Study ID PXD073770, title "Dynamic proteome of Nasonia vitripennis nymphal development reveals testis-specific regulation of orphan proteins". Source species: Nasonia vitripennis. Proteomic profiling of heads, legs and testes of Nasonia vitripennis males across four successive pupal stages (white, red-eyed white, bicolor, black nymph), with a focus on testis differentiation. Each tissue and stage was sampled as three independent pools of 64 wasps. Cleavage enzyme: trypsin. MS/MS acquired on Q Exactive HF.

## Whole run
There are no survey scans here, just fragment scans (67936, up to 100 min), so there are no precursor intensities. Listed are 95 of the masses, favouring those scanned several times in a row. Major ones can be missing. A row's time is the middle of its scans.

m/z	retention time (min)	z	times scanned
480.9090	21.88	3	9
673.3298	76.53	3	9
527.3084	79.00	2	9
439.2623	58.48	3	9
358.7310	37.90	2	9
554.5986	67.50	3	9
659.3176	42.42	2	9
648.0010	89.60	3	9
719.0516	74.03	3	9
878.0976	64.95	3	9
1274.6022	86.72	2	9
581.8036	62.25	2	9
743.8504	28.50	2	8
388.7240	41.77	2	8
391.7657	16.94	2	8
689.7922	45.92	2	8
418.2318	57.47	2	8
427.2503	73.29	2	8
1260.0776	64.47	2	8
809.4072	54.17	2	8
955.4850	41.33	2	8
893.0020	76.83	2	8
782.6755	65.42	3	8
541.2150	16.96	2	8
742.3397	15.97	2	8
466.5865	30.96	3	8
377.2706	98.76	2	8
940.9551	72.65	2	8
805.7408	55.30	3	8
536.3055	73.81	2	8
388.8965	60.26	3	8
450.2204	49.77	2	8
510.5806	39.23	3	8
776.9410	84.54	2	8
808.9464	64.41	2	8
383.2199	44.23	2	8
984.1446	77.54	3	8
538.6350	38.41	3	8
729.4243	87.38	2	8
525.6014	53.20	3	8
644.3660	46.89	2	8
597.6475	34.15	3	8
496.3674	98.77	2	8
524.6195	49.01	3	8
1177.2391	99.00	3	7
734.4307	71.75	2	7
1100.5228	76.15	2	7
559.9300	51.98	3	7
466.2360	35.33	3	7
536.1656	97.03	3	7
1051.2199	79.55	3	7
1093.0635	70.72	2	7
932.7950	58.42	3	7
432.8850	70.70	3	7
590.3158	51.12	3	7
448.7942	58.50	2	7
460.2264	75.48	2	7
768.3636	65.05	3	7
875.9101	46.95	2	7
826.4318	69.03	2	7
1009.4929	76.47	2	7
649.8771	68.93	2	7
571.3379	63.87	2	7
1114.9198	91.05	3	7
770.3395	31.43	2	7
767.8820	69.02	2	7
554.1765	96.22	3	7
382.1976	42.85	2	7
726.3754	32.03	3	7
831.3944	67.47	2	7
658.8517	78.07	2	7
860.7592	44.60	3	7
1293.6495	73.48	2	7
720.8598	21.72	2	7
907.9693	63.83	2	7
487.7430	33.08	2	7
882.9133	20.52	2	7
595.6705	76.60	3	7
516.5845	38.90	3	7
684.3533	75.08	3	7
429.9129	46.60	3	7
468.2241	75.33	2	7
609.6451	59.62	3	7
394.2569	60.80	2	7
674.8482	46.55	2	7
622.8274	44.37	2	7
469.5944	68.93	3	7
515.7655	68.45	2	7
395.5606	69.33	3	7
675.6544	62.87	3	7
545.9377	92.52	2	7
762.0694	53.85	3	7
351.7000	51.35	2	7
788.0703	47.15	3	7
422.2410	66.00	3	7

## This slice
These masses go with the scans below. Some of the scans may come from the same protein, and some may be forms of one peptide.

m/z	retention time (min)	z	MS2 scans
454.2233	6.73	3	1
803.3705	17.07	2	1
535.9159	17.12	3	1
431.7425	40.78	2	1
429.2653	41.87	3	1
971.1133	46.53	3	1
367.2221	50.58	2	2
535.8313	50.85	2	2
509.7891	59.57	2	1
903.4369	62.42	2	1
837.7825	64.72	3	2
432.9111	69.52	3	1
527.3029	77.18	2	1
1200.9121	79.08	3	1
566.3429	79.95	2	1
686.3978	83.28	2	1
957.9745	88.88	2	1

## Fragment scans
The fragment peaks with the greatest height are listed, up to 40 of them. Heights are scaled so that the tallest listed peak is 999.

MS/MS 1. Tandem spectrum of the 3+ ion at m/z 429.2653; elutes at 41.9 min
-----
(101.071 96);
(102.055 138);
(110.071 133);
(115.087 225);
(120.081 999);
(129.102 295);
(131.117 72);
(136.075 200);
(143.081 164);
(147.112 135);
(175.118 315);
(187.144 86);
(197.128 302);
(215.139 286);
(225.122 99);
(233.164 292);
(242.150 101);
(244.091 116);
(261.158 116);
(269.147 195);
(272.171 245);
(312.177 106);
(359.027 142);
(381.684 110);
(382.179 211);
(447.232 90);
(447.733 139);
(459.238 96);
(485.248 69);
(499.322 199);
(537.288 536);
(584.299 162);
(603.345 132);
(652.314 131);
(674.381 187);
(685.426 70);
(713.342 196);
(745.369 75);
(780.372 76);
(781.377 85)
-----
What each peak is:
147.112,y1 +K
603.345,y5
674.381,y6 +A
499.322,b5
129.102,y1-H2O
101.071,imm Q
Possible peptides:
- SKLAVIANLQTK (0.90)
From: Uncharacterized protein (A0A7M7QIV7)

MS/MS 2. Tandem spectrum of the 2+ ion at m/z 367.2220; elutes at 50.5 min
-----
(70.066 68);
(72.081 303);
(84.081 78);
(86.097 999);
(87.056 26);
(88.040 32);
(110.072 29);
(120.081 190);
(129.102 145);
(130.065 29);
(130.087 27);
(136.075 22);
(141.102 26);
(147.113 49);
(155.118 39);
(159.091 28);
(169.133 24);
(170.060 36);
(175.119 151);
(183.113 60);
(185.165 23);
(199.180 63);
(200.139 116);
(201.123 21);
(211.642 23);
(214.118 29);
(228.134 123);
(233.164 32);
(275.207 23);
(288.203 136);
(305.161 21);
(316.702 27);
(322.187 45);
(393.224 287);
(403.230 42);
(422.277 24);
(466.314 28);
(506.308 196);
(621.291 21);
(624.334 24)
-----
What each peak is:
175.119,y1 +R
322.187,y2 +F
393.224,y3 +A
506.308,y4 +I
228.134,b3 +GGL
305.161,y2-NH3
87.056,a2
200.139,a3
86.097,imm L/I
120.081,imm F
Possible peptides:
- GGLIAFR (0.98)
From: inositol-1,4-bisphosphate 1-phosphatase (100122810, A0A7M7TDD8)

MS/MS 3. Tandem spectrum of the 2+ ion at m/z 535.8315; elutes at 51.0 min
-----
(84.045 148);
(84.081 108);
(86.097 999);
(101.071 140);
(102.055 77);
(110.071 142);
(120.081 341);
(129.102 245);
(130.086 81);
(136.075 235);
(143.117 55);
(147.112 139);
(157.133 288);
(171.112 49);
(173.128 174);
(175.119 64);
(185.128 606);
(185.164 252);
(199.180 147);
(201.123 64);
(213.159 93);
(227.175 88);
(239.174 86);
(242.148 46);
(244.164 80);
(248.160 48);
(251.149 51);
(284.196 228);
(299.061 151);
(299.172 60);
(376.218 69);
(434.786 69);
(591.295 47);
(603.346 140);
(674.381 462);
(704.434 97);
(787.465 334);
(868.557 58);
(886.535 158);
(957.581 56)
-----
Compared with scan 1, this peptide measures about 215.13 Da lighter. Recurring here: scan 1's y1, y5 and y6. Shifted by that mass: scan 1's b5 to 284.196 (b3 here).
What each peak is:
147.112,y1 +K
248.160,y2 +T
376.218,y3 +Q
603.346,y5 +NL
674.381,y6 +A
787.465,y7 +I
886.535,y8 +V
185.128,b2 +LA
284.196,b3 +V
129.102,y1-H2O
130.086,y1-NH3
157.133,a2
143.117,int AV-CO
171.112,int AV
185.164,int VI-CO
213.159,int VI
242.148,int LQ
299.172,int IAN
84.045,imm Q-NH3
84.081,imm K-NH3
86.097,imm L/I
101.071,imm Q
Possible peptides:
- LAVIANLQTK (0.99)
From: Uncharacterized protein (A0A7M7QIV7)

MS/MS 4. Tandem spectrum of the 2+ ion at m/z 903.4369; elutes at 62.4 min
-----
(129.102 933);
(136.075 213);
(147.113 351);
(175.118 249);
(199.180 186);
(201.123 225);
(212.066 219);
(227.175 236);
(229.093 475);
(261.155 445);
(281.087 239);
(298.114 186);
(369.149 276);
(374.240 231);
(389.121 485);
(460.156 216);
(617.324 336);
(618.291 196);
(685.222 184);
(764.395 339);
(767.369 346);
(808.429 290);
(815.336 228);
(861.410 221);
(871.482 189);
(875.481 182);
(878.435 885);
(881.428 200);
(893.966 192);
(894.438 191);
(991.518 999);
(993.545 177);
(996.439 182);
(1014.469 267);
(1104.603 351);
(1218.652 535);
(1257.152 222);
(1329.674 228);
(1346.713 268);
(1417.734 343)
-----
What each peak is:
147.113,y1 +K
261.155,y2 +N
374.240,y3 +I
617.324,y5 +NE
764.395,y6 +F
878.435,y7 +N
991.518,y8 +I
1104.603,y9 +I
1218.652,y10 +N
1346.713,y11 +Q
1417.734,y12 +A
229.093,b2 +NN
389.121,b3 +C[+57.0215]
460.156,b4 +A
815.336,b7 +QNI
129.102,y1-H2O
861.410,y7-NH3
1329.674,y11-NH3
212.066,b2-NH3
894.438,precursor-H2O++
199.180,int II-CO
227.175,int II
Possible peptides:
- NNC[+57.0215]AQNIINFNEINK (0.99)
From: Uncharacterized protein (A0A7M7QIV7)

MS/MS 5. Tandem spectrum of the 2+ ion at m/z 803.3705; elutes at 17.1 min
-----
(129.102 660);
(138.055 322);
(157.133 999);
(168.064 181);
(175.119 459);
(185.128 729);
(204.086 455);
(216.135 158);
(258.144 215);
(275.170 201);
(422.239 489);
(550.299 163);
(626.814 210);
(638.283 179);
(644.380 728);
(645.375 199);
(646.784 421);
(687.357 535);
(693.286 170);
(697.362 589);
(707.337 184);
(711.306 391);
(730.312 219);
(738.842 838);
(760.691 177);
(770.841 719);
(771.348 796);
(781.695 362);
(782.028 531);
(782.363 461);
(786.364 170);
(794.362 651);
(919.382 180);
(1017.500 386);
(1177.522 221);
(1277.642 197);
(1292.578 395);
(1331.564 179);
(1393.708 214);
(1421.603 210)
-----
What each peak is:
275.170,y2 +QK
422.239,y3 +F
550.299,y4 +Q
687.357,y5 +H
1017.500,y8 +SKD
1177.522,y9 +C[+57.0215]
1292.578,y10 +D
646.784,y10++
1421.603,y11 +E
711.306,y11++
185.128,b2 +AL
919.382,b8
1331.564,b11 +HQF
730.312,b12++ +Q
129.102,y1-H2O
258.144,y2-NH3
638.283,y10-NH3++
157.133,a2
794.362,precursor-H2O++
216.135,int SK
Possible peptides:
- ALEDC[+57.0215]SKDHQFQK (0.99)
From: Protein DDI1 homolog 2 (A0A7M7PUV2)

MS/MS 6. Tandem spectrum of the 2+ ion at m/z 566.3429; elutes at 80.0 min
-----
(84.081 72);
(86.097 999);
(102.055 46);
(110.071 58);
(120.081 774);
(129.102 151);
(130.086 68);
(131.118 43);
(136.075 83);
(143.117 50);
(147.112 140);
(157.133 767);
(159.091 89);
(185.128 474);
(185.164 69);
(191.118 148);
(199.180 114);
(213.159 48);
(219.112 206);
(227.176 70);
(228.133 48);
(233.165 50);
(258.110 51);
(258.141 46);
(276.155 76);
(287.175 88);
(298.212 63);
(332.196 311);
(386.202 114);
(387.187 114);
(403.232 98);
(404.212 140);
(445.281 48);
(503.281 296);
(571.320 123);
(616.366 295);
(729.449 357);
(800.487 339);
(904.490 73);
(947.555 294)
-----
What each peak is:
147.112,y1 +K
276.155,y2 +E
404.212,y3 +Q
503.281,y4 +V
616.366,y5 +L
729.449,y6 +L
800.487,y7 +A
947.555,y8 +F
185.128,b2 +AL
332.196,b3 +F
403.232,b4 +A
129.102,y1-H2O
130.086,y1-NH3
386.202,y3-H2O
387.187,y3-NH3
157.133,a2
185.164,int LV-CO
191.118,int FA-CO
199.180,int LL-CO
213.159,int LV
219.112,int FA
227.176,int LL
228.133,int VQ
258.110,int QE
298.212,int ALL
445.281,int LFAL
84.081,imm K-NH3
86.097,imm L/I
102.055,imm E
120.081,imm F
Possible peptides:
- ALFALLVQEK (0.99)
From: inositol-1,4-bisphosphate 1-phosphatase (100122810, A0A7M7TDD8)

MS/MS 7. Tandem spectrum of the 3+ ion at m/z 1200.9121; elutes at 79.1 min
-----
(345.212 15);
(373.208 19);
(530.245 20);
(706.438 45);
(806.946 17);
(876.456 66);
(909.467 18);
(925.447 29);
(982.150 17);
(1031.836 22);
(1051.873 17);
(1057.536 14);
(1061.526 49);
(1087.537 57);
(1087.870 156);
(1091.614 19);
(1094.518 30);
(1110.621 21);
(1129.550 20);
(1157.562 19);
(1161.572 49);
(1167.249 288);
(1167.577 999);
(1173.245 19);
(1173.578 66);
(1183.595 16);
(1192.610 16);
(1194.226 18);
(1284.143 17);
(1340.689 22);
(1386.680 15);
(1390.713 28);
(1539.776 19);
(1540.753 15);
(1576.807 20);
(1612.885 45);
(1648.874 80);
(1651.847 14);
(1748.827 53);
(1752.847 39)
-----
What each peak is: none
Possible peptides: unknown

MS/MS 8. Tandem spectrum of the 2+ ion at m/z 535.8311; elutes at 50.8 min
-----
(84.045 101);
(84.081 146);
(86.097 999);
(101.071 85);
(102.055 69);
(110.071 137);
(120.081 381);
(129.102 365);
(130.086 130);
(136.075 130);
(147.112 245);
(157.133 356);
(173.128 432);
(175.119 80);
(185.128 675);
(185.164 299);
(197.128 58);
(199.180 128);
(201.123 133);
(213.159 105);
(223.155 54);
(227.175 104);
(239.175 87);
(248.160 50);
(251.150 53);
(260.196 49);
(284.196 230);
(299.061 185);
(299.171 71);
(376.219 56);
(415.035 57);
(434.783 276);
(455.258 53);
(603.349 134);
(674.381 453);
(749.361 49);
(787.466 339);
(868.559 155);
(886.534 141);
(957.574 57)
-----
The same precursor as scan 3 and at about the same time. The peaks in common include scan 3's b3, y1, y2, y3, y5, y6, y7 and y8.
What each peak is:
147.112,y1 +K
248.160,y2 +T
376.219,y3 +Q
603.349,y5 +NL
674.381,y6 +A
787.466,y7 +I
886.534,y8 +V
957.574,y9 +A
185.128,b2 +LA
284.196,b3 +V
129.102,y1-H2O
130.086,y1-NH3
157.133,a2
185.164,int VI-CO
213.159,int VI
299.171,int IAN
84.045,imm Q-NH3
84.081,imm K-NH3
86.097,imm L/I
101.071,imm Q
Possible peptides:
- LAVIANLQTK (0.99)
From: Uncharacterized protein (A0A7M7QIV7)

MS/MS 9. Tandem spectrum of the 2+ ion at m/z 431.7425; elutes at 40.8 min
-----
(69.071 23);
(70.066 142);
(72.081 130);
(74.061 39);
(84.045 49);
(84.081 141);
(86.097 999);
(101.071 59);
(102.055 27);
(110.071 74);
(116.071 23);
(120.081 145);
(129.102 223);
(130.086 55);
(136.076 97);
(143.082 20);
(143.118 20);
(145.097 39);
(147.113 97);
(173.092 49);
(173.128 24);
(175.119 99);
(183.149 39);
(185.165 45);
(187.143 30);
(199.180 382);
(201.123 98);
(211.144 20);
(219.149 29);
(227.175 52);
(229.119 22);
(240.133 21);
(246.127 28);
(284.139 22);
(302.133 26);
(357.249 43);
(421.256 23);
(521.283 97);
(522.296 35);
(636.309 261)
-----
What each peak is:
175.119,y1 +R
521.283,y4 +AQF
636.309,y5 +D
227.175,b2 +LI
199.180,a2
201.123,int ID-CO
229.119,int ID
84.045,imm Q-NH3
86.097,imm L/I
101.071,imm Q
120.081,imm F
Possible peptides:
- LIDAQFR (0.90)
From: inositol-1,4-bisphosphate 1-phosphatase (100122810, A0A7M7TDD8)

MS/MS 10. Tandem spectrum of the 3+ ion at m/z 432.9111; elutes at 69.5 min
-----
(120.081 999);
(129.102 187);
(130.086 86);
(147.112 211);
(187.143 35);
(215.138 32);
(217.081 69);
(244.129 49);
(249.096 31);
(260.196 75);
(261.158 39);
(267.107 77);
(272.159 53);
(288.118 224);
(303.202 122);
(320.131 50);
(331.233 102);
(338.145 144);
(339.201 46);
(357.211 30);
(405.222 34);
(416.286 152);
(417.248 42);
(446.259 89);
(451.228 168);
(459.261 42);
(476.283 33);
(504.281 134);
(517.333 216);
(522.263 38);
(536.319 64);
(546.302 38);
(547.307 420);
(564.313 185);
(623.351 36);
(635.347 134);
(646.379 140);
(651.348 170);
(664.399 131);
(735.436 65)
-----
What each peak is:
147.112,y1 +K
260.196,y2 +I
331.233,y3 +A
446.259,y4 +D
547.307,y5 +T
646.379,y6 +V
244.129,b2 +DK
357.211,b3 +L
504.281,b4 +F
651.348,b5 +F
129.102,y1-H2O
130.086,y1-NH3
339.201,b3-H2O
476.283,a4
623.351,a5
217.081,int TD
261.158,int LF
288.118,int TDA
536.319,int KLFF
120.081,imm F
Possible peptides:
- DKLFFVTDAIK (0.99)
From: Uncharacterized protein (A0A7M7QIV7)
Likely interfering peptide: EHALLAFTLGVK [z=3] - b2 267.107, y3 303.202, b3 338.145, y4 416.286, b4 451.228, y5 517.333, b5 564.313, b6 635.347, y6 664.399, y7 735.436

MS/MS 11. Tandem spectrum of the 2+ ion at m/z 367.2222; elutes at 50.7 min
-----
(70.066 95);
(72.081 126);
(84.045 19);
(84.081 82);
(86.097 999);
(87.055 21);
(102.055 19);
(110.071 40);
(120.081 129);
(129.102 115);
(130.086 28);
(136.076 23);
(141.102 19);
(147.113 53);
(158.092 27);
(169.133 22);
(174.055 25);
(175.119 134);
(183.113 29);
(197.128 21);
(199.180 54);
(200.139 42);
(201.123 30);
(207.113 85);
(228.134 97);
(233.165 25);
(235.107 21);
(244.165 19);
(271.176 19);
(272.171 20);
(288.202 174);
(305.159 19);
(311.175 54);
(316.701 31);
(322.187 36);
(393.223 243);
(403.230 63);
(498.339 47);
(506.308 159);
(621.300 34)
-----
The same precursor as scan 2 and at about the same time. Shared peaks include that scan's b3, y1, y2, y3 and y4.
What each peak is:
175.119,y1 +R
322.187,y2 +F
393.223,y3 +A
506.308,y4 +I
228.134,b3 +GGL
158.092,y1-NH3
305.159,y2-NH3
87.055,a2
200.139,a3
86.097,imm L/I
120.081,imm F
Possible peptides:
- GGLIAFR (0.99)
From: inositol-1,4-bisphosphate 1-phosphatase (100122810, A0A7M7TDD8)

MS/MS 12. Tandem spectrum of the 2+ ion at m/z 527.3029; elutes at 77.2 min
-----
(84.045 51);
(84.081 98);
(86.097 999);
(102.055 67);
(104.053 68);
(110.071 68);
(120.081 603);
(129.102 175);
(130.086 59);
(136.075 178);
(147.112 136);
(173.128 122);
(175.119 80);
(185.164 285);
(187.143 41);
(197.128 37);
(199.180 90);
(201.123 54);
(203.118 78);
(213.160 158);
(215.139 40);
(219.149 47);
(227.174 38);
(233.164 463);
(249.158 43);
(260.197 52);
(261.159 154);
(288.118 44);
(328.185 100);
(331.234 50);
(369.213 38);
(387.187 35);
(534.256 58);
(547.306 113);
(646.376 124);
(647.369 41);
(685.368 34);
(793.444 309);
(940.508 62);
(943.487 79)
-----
Against scan 10, the neutral mass is about 243.12 Da lighter. Recurring here: scan 10's y1, y2, y3, y5 and y6. Moved by the same mass: that scan's b4 to 261.159 (b2 here).
What each peak is:
147.112,y1 +K
260.197,y2 +I
331.234,y3 +A
547.306,y5 +TD
646.376,y6 +V
793.444,y7 +F
940.508,y8 +F
261.159,b2 +LF
129.102,y1-H2O
130.086,y1-NH3
233.164,a2
173.128,int VT-CO
201.123,int VT
288.118,int TDA
387.187,int VTDA
84.081,imm K-NH3
86.097,imm L/I
120.081,imm F
Possible peptides:
- LFFVTDAIK (0.99)
From: Uncharacterized protein (A0A7M7QIV7)

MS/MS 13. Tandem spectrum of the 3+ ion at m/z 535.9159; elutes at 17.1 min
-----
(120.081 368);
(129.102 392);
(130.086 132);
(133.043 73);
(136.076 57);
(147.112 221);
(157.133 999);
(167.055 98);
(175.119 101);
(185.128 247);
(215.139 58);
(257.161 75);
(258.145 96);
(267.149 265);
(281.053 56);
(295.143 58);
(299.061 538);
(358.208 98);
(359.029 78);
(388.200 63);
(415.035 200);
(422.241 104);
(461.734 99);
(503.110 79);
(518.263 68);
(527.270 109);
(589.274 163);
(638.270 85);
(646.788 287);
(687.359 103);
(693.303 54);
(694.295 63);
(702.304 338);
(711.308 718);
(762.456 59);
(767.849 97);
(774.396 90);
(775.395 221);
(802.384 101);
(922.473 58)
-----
Same neutral mass as scan 5, at another charge and at about the same time. The peaks in common include scan 5's b2, y3, y5, y10++ and y11++.
What each peak is:
147.112,y1 +K
422.241,y3 +FQ
687.359,y5 +HQ
802.384,y6 +D
589.274,y9++ +C[+57.0215]SK
646.788,y10++ +D
711.308,y11++ +E
767.849,y12++ +L
185.128,b2 +AL
129.102,y1-H2O
130.086,y1-NH3
257.161,y2-H2O
258.145,y2-NH3
638.270,y10-NH3++
702.304,y11-H2O++
157.133,a2
120.081,imm F
133.043,imm C(cam)
Possible peptides:
- ALEDC[+57.0215]SKDHQFQK (0.99)
From: Protein DDI1 homolog 2 (A0A7M7PUV2)

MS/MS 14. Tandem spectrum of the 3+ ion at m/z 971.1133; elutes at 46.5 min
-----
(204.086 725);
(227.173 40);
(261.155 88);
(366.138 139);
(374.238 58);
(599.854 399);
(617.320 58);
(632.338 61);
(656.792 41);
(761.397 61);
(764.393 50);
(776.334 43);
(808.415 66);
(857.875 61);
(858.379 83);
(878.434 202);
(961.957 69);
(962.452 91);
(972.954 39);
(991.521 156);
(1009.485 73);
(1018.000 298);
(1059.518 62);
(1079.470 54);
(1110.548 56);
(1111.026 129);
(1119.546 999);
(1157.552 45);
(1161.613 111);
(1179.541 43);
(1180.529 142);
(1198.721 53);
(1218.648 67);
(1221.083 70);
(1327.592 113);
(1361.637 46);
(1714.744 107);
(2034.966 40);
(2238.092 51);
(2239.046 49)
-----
What each peak is:
261.155,y2 +NK
374.238,y3 +I
617.320,y5 +NE
764.393,y6 +F
878.434,y7 +N
991.521,y8 +I
1218.648,y10 +NI
1157.552,b10
204.086,HexNAc oxonium
366.138,HexHexNAc oxonium
1018.000,Y0++
1119.546,Y1++
1221.083,Y2++
2034.966,Y0
2238.092,Y1
227.173,int II
Possible peptides:
- TKNNC[+57.0215]AQNIINFNEINK, glycosylated (about 876 Da of glycan, composition uncertain) (0.90)
From: Uncharacterized protein (A0A7M7QIV7)

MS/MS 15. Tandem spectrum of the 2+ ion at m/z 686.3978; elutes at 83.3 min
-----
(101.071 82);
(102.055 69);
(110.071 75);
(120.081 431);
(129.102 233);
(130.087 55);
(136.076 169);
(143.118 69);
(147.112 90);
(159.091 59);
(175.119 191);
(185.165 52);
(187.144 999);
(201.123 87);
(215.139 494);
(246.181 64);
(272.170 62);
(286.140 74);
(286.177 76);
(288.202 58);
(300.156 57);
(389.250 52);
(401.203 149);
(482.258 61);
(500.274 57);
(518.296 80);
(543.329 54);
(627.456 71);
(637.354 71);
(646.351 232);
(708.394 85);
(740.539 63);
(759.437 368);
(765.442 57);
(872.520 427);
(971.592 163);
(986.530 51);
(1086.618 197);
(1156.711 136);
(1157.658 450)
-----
What each peak is:
175.119,y1 +R
288.202,y2 +I
389.250,y3 +T
518.296,y4 +E
646.351,y5 +Q
759.437,y6 +I
872.520,y7 +L
971.592,y8 +V
1086.618,y9 +D
1157.658,y10 +A
215.139,b2 +TL
286.177,b3 +A
401.203,b4 +D
500.274,b5 +V
482.258,b5-H2O
187.144,a2
286.140,int ADV
300.156,int LAD
101.071,imm Q
102.055,imm E
Possible peptides:
- TLADVLIQETIR (0.99)
From: inositol-1,4-bisphosphate 1-phosphatase (100122810, A0A7M7TDD8)

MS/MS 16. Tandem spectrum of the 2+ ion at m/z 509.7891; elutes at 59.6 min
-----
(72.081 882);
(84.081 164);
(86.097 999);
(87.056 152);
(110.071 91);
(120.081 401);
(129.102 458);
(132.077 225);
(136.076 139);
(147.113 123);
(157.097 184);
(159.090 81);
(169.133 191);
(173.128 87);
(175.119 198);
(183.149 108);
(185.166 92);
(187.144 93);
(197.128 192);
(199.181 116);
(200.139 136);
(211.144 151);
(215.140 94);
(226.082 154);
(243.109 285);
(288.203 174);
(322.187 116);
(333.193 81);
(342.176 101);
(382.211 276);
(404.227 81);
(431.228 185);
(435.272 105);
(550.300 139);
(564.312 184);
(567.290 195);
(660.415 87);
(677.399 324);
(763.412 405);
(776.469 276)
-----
What each peak is:
175.119,y1 +R
288.203,y2 +L
564.312,y4 +FE
677.399,y5 +I
776.469,y6 +V
243.109,b2 +NQ
342.176,b3 +V
226.082,b2-NH3
87.056,a1
72.081,imm V
86.097,imm L/I
120.081,imm F
Possible peptides:
- NQVIFELR (0.90)
- VGVPVYAWK (0.05)
From: Protein DDI1 homolog 2 (A0A7M7PUV2)

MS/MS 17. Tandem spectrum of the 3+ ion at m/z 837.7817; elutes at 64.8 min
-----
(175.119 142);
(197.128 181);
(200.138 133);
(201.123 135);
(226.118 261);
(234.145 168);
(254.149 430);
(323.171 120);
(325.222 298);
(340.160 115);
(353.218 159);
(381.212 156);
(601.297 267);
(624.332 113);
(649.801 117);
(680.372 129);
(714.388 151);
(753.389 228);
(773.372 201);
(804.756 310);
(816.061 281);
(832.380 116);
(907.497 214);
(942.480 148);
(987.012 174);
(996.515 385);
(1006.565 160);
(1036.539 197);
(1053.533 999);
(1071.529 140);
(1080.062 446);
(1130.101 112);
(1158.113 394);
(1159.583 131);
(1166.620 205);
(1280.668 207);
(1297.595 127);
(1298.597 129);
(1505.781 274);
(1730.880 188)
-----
What each peak is:
234.145,y2 +SK
381.212,y3 +F
601.297,y5 +GY
996.515,y9
1053.533,y10 +G
1166.620,y11 +I
1280.668,y12 +N
1505.781,y14 +PQ
753.389,y14++
1730.880,y16 +PQ
987.012,y18++ +NK
1036.539,y19++ +V
1080.062,y20++ +S
1158.113,y22++ +GV
804.756,y23+++ +P
197.128,b2 +VP
254.149,b3 +G
353.218,b4 +V
1006.565,b10
325.222,a4
226.118,int PQ
323.171,int PQP
340.160,int PQN
Possible peptides:
- VPGVSVNKPQPQNIGPNALGYFSK (0.99)
From: Protein DDI1 homolog 2 (A0A7M7PUV2)

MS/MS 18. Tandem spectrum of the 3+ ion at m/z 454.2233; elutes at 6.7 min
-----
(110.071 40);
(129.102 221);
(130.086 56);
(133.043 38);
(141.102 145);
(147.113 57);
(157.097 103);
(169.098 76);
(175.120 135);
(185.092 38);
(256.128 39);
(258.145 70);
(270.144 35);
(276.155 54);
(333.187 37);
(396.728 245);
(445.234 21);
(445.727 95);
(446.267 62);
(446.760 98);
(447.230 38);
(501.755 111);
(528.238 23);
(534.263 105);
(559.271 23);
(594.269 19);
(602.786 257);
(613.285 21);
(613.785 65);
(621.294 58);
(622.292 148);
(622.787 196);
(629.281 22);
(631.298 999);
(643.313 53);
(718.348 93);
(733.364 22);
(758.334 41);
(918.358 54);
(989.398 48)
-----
What each peak is:
175.120,y1 +R
333.187,y3 +TG
447.230,y4 +N
534.263,y5 +S
621.294,y6 +S
718.348,y7 +P
501.755,y9++ +RQ
559.271,y10++ +D
602.786,y11++ +S
631.298,y12++ +G
157.097,b2 +VG
643.313,b6
594.269,y11-NH3++
622.292,y12-H2O++
622.787,y12-NH3++
129.102,a2
185.092,int PS
Possible peptides:
- VGSDRQPSSNTGR (0.99)
From: Uncharacterized protein (A0A7M7QIV7)

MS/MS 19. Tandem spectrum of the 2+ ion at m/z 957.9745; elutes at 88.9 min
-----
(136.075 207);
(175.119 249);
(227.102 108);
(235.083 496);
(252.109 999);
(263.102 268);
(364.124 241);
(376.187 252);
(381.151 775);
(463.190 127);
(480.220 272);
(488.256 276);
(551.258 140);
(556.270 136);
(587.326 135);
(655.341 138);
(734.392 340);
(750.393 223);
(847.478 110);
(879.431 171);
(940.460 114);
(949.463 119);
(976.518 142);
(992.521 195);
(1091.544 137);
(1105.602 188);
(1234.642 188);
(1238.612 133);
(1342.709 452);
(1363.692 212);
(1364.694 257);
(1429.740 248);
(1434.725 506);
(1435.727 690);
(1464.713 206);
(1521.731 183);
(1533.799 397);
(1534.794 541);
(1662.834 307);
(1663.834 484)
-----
What each peak is:
175.119,y1 +R
750.393,y5
879.431,y6 +E
992.521,y7 +L
1105.602,y8 +L
1234.642,y9 +E
1363.692,y10 +E
1434.725,y11 +A
1533.799,y12 +V
1662.834,y13 +E
252.109,b2 +NH
381.151,b3 +E
480.220,b4 +V
551.258,b5 +A
235.083,b2-NH3
364.124,b3-NH3
463.190,b4-NH3
1364.694,y10 13C
1435.727,y11 13C
1534.794,y12 13C
1663.834,y13 13C
Possible peptides:
- NHEVAEELLEWFLER as its M+1 isotope (0.90)
From: Clathrin heavy chain (100114717, A0A7M7LK07)

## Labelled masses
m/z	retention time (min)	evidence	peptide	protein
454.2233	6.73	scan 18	VGSDRQPSSNTGR	Uncharacterized protein (A0A7M7QIV7)
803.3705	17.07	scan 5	ALEDC[+57.0215]SKDHQFQK	Protein DDI1 homolog 2 (A0A7M7PUV2)
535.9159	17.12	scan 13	ALEDC[+57.0215]SKDHQFQK	Protein DDI1 homolog 2 (A0A7M7PUV2)
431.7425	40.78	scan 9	LIDAQFR	inositol-1,4-bisphosphate 1-phosphatase (A0A7M7TDD8)
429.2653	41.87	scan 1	SKLAVIANLQTK	Uncharacterized protein (A0A7M7QIV7)
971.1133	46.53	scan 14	TKNNC[+57.0215]AQNIINFNEINK with an N-glycan of about 876 Da, composition not settled	Uncharacterized protein (A0A7M7QIV7)
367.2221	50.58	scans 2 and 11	GGLIAFR	inositol-1,4-bisphosphate 1-phosphatase (A0A7M7TDD8)
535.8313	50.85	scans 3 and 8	LAVIANLQTK	Uncharacterized protein (A0A7M7QIV7)
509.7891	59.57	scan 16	NQVIFELR	Protein DDI1 homolog 2 (A0A7M7PUV2)
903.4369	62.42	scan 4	NNC[+57.0215]AQNIINFNEINK	Uncharacterized protein (A0A7M7QIV7)
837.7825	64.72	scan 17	VPGVSVNKPQPQNIGPNALGYFSK	Protein DDI1 homolog 2 (A0A7M7PUV2)
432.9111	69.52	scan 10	DKLFFVTDAIK	Uncharacterized protein (A0A7M7QIV7)
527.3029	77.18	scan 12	LFFVTDAIK	Uncharacterized protein (A0A7M7QIV7)
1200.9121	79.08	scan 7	no label	-
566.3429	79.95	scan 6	ALFALLVQEK	inositol-1,4-bisphosphate 1-phosphatase (A0A7M7TDD8)
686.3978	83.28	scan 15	TLADVLIQETIR	inositol-1,4-bisphosphate 1-phosphatase (A0A7M7TDD8)
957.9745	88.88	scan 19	NHEVAEELLEWFLER as its M+1 isotope	Clathrin heavy chain (A0A7M7LK07)

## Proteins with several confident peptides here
- Scans 1, 3, 4, 8, 10, 12, 14 and 18: 7 peptides of Uncharacterized protein (A0A7M7QIV7). These scans cover residues 29-40, 282-292, 395-411 and 483-495 of its 521 residues.
- Scans 2, 6, 9, 11 and 15: 4 peptides of inositol-1,4-bisphosphate 1-phosphatase (100122810, A0A7M7TDD8). These scans cover residues 30-39, 54-65, 263-269 and 347-353 of its 366 residues.
- Scans 5, 13, 16 and 17: 3 peptides of Protein DDI1 homolog 2 (A0A7M7PUV2). These scans cover residues 99-122, 372-384 and 431-438 of its 458 residues.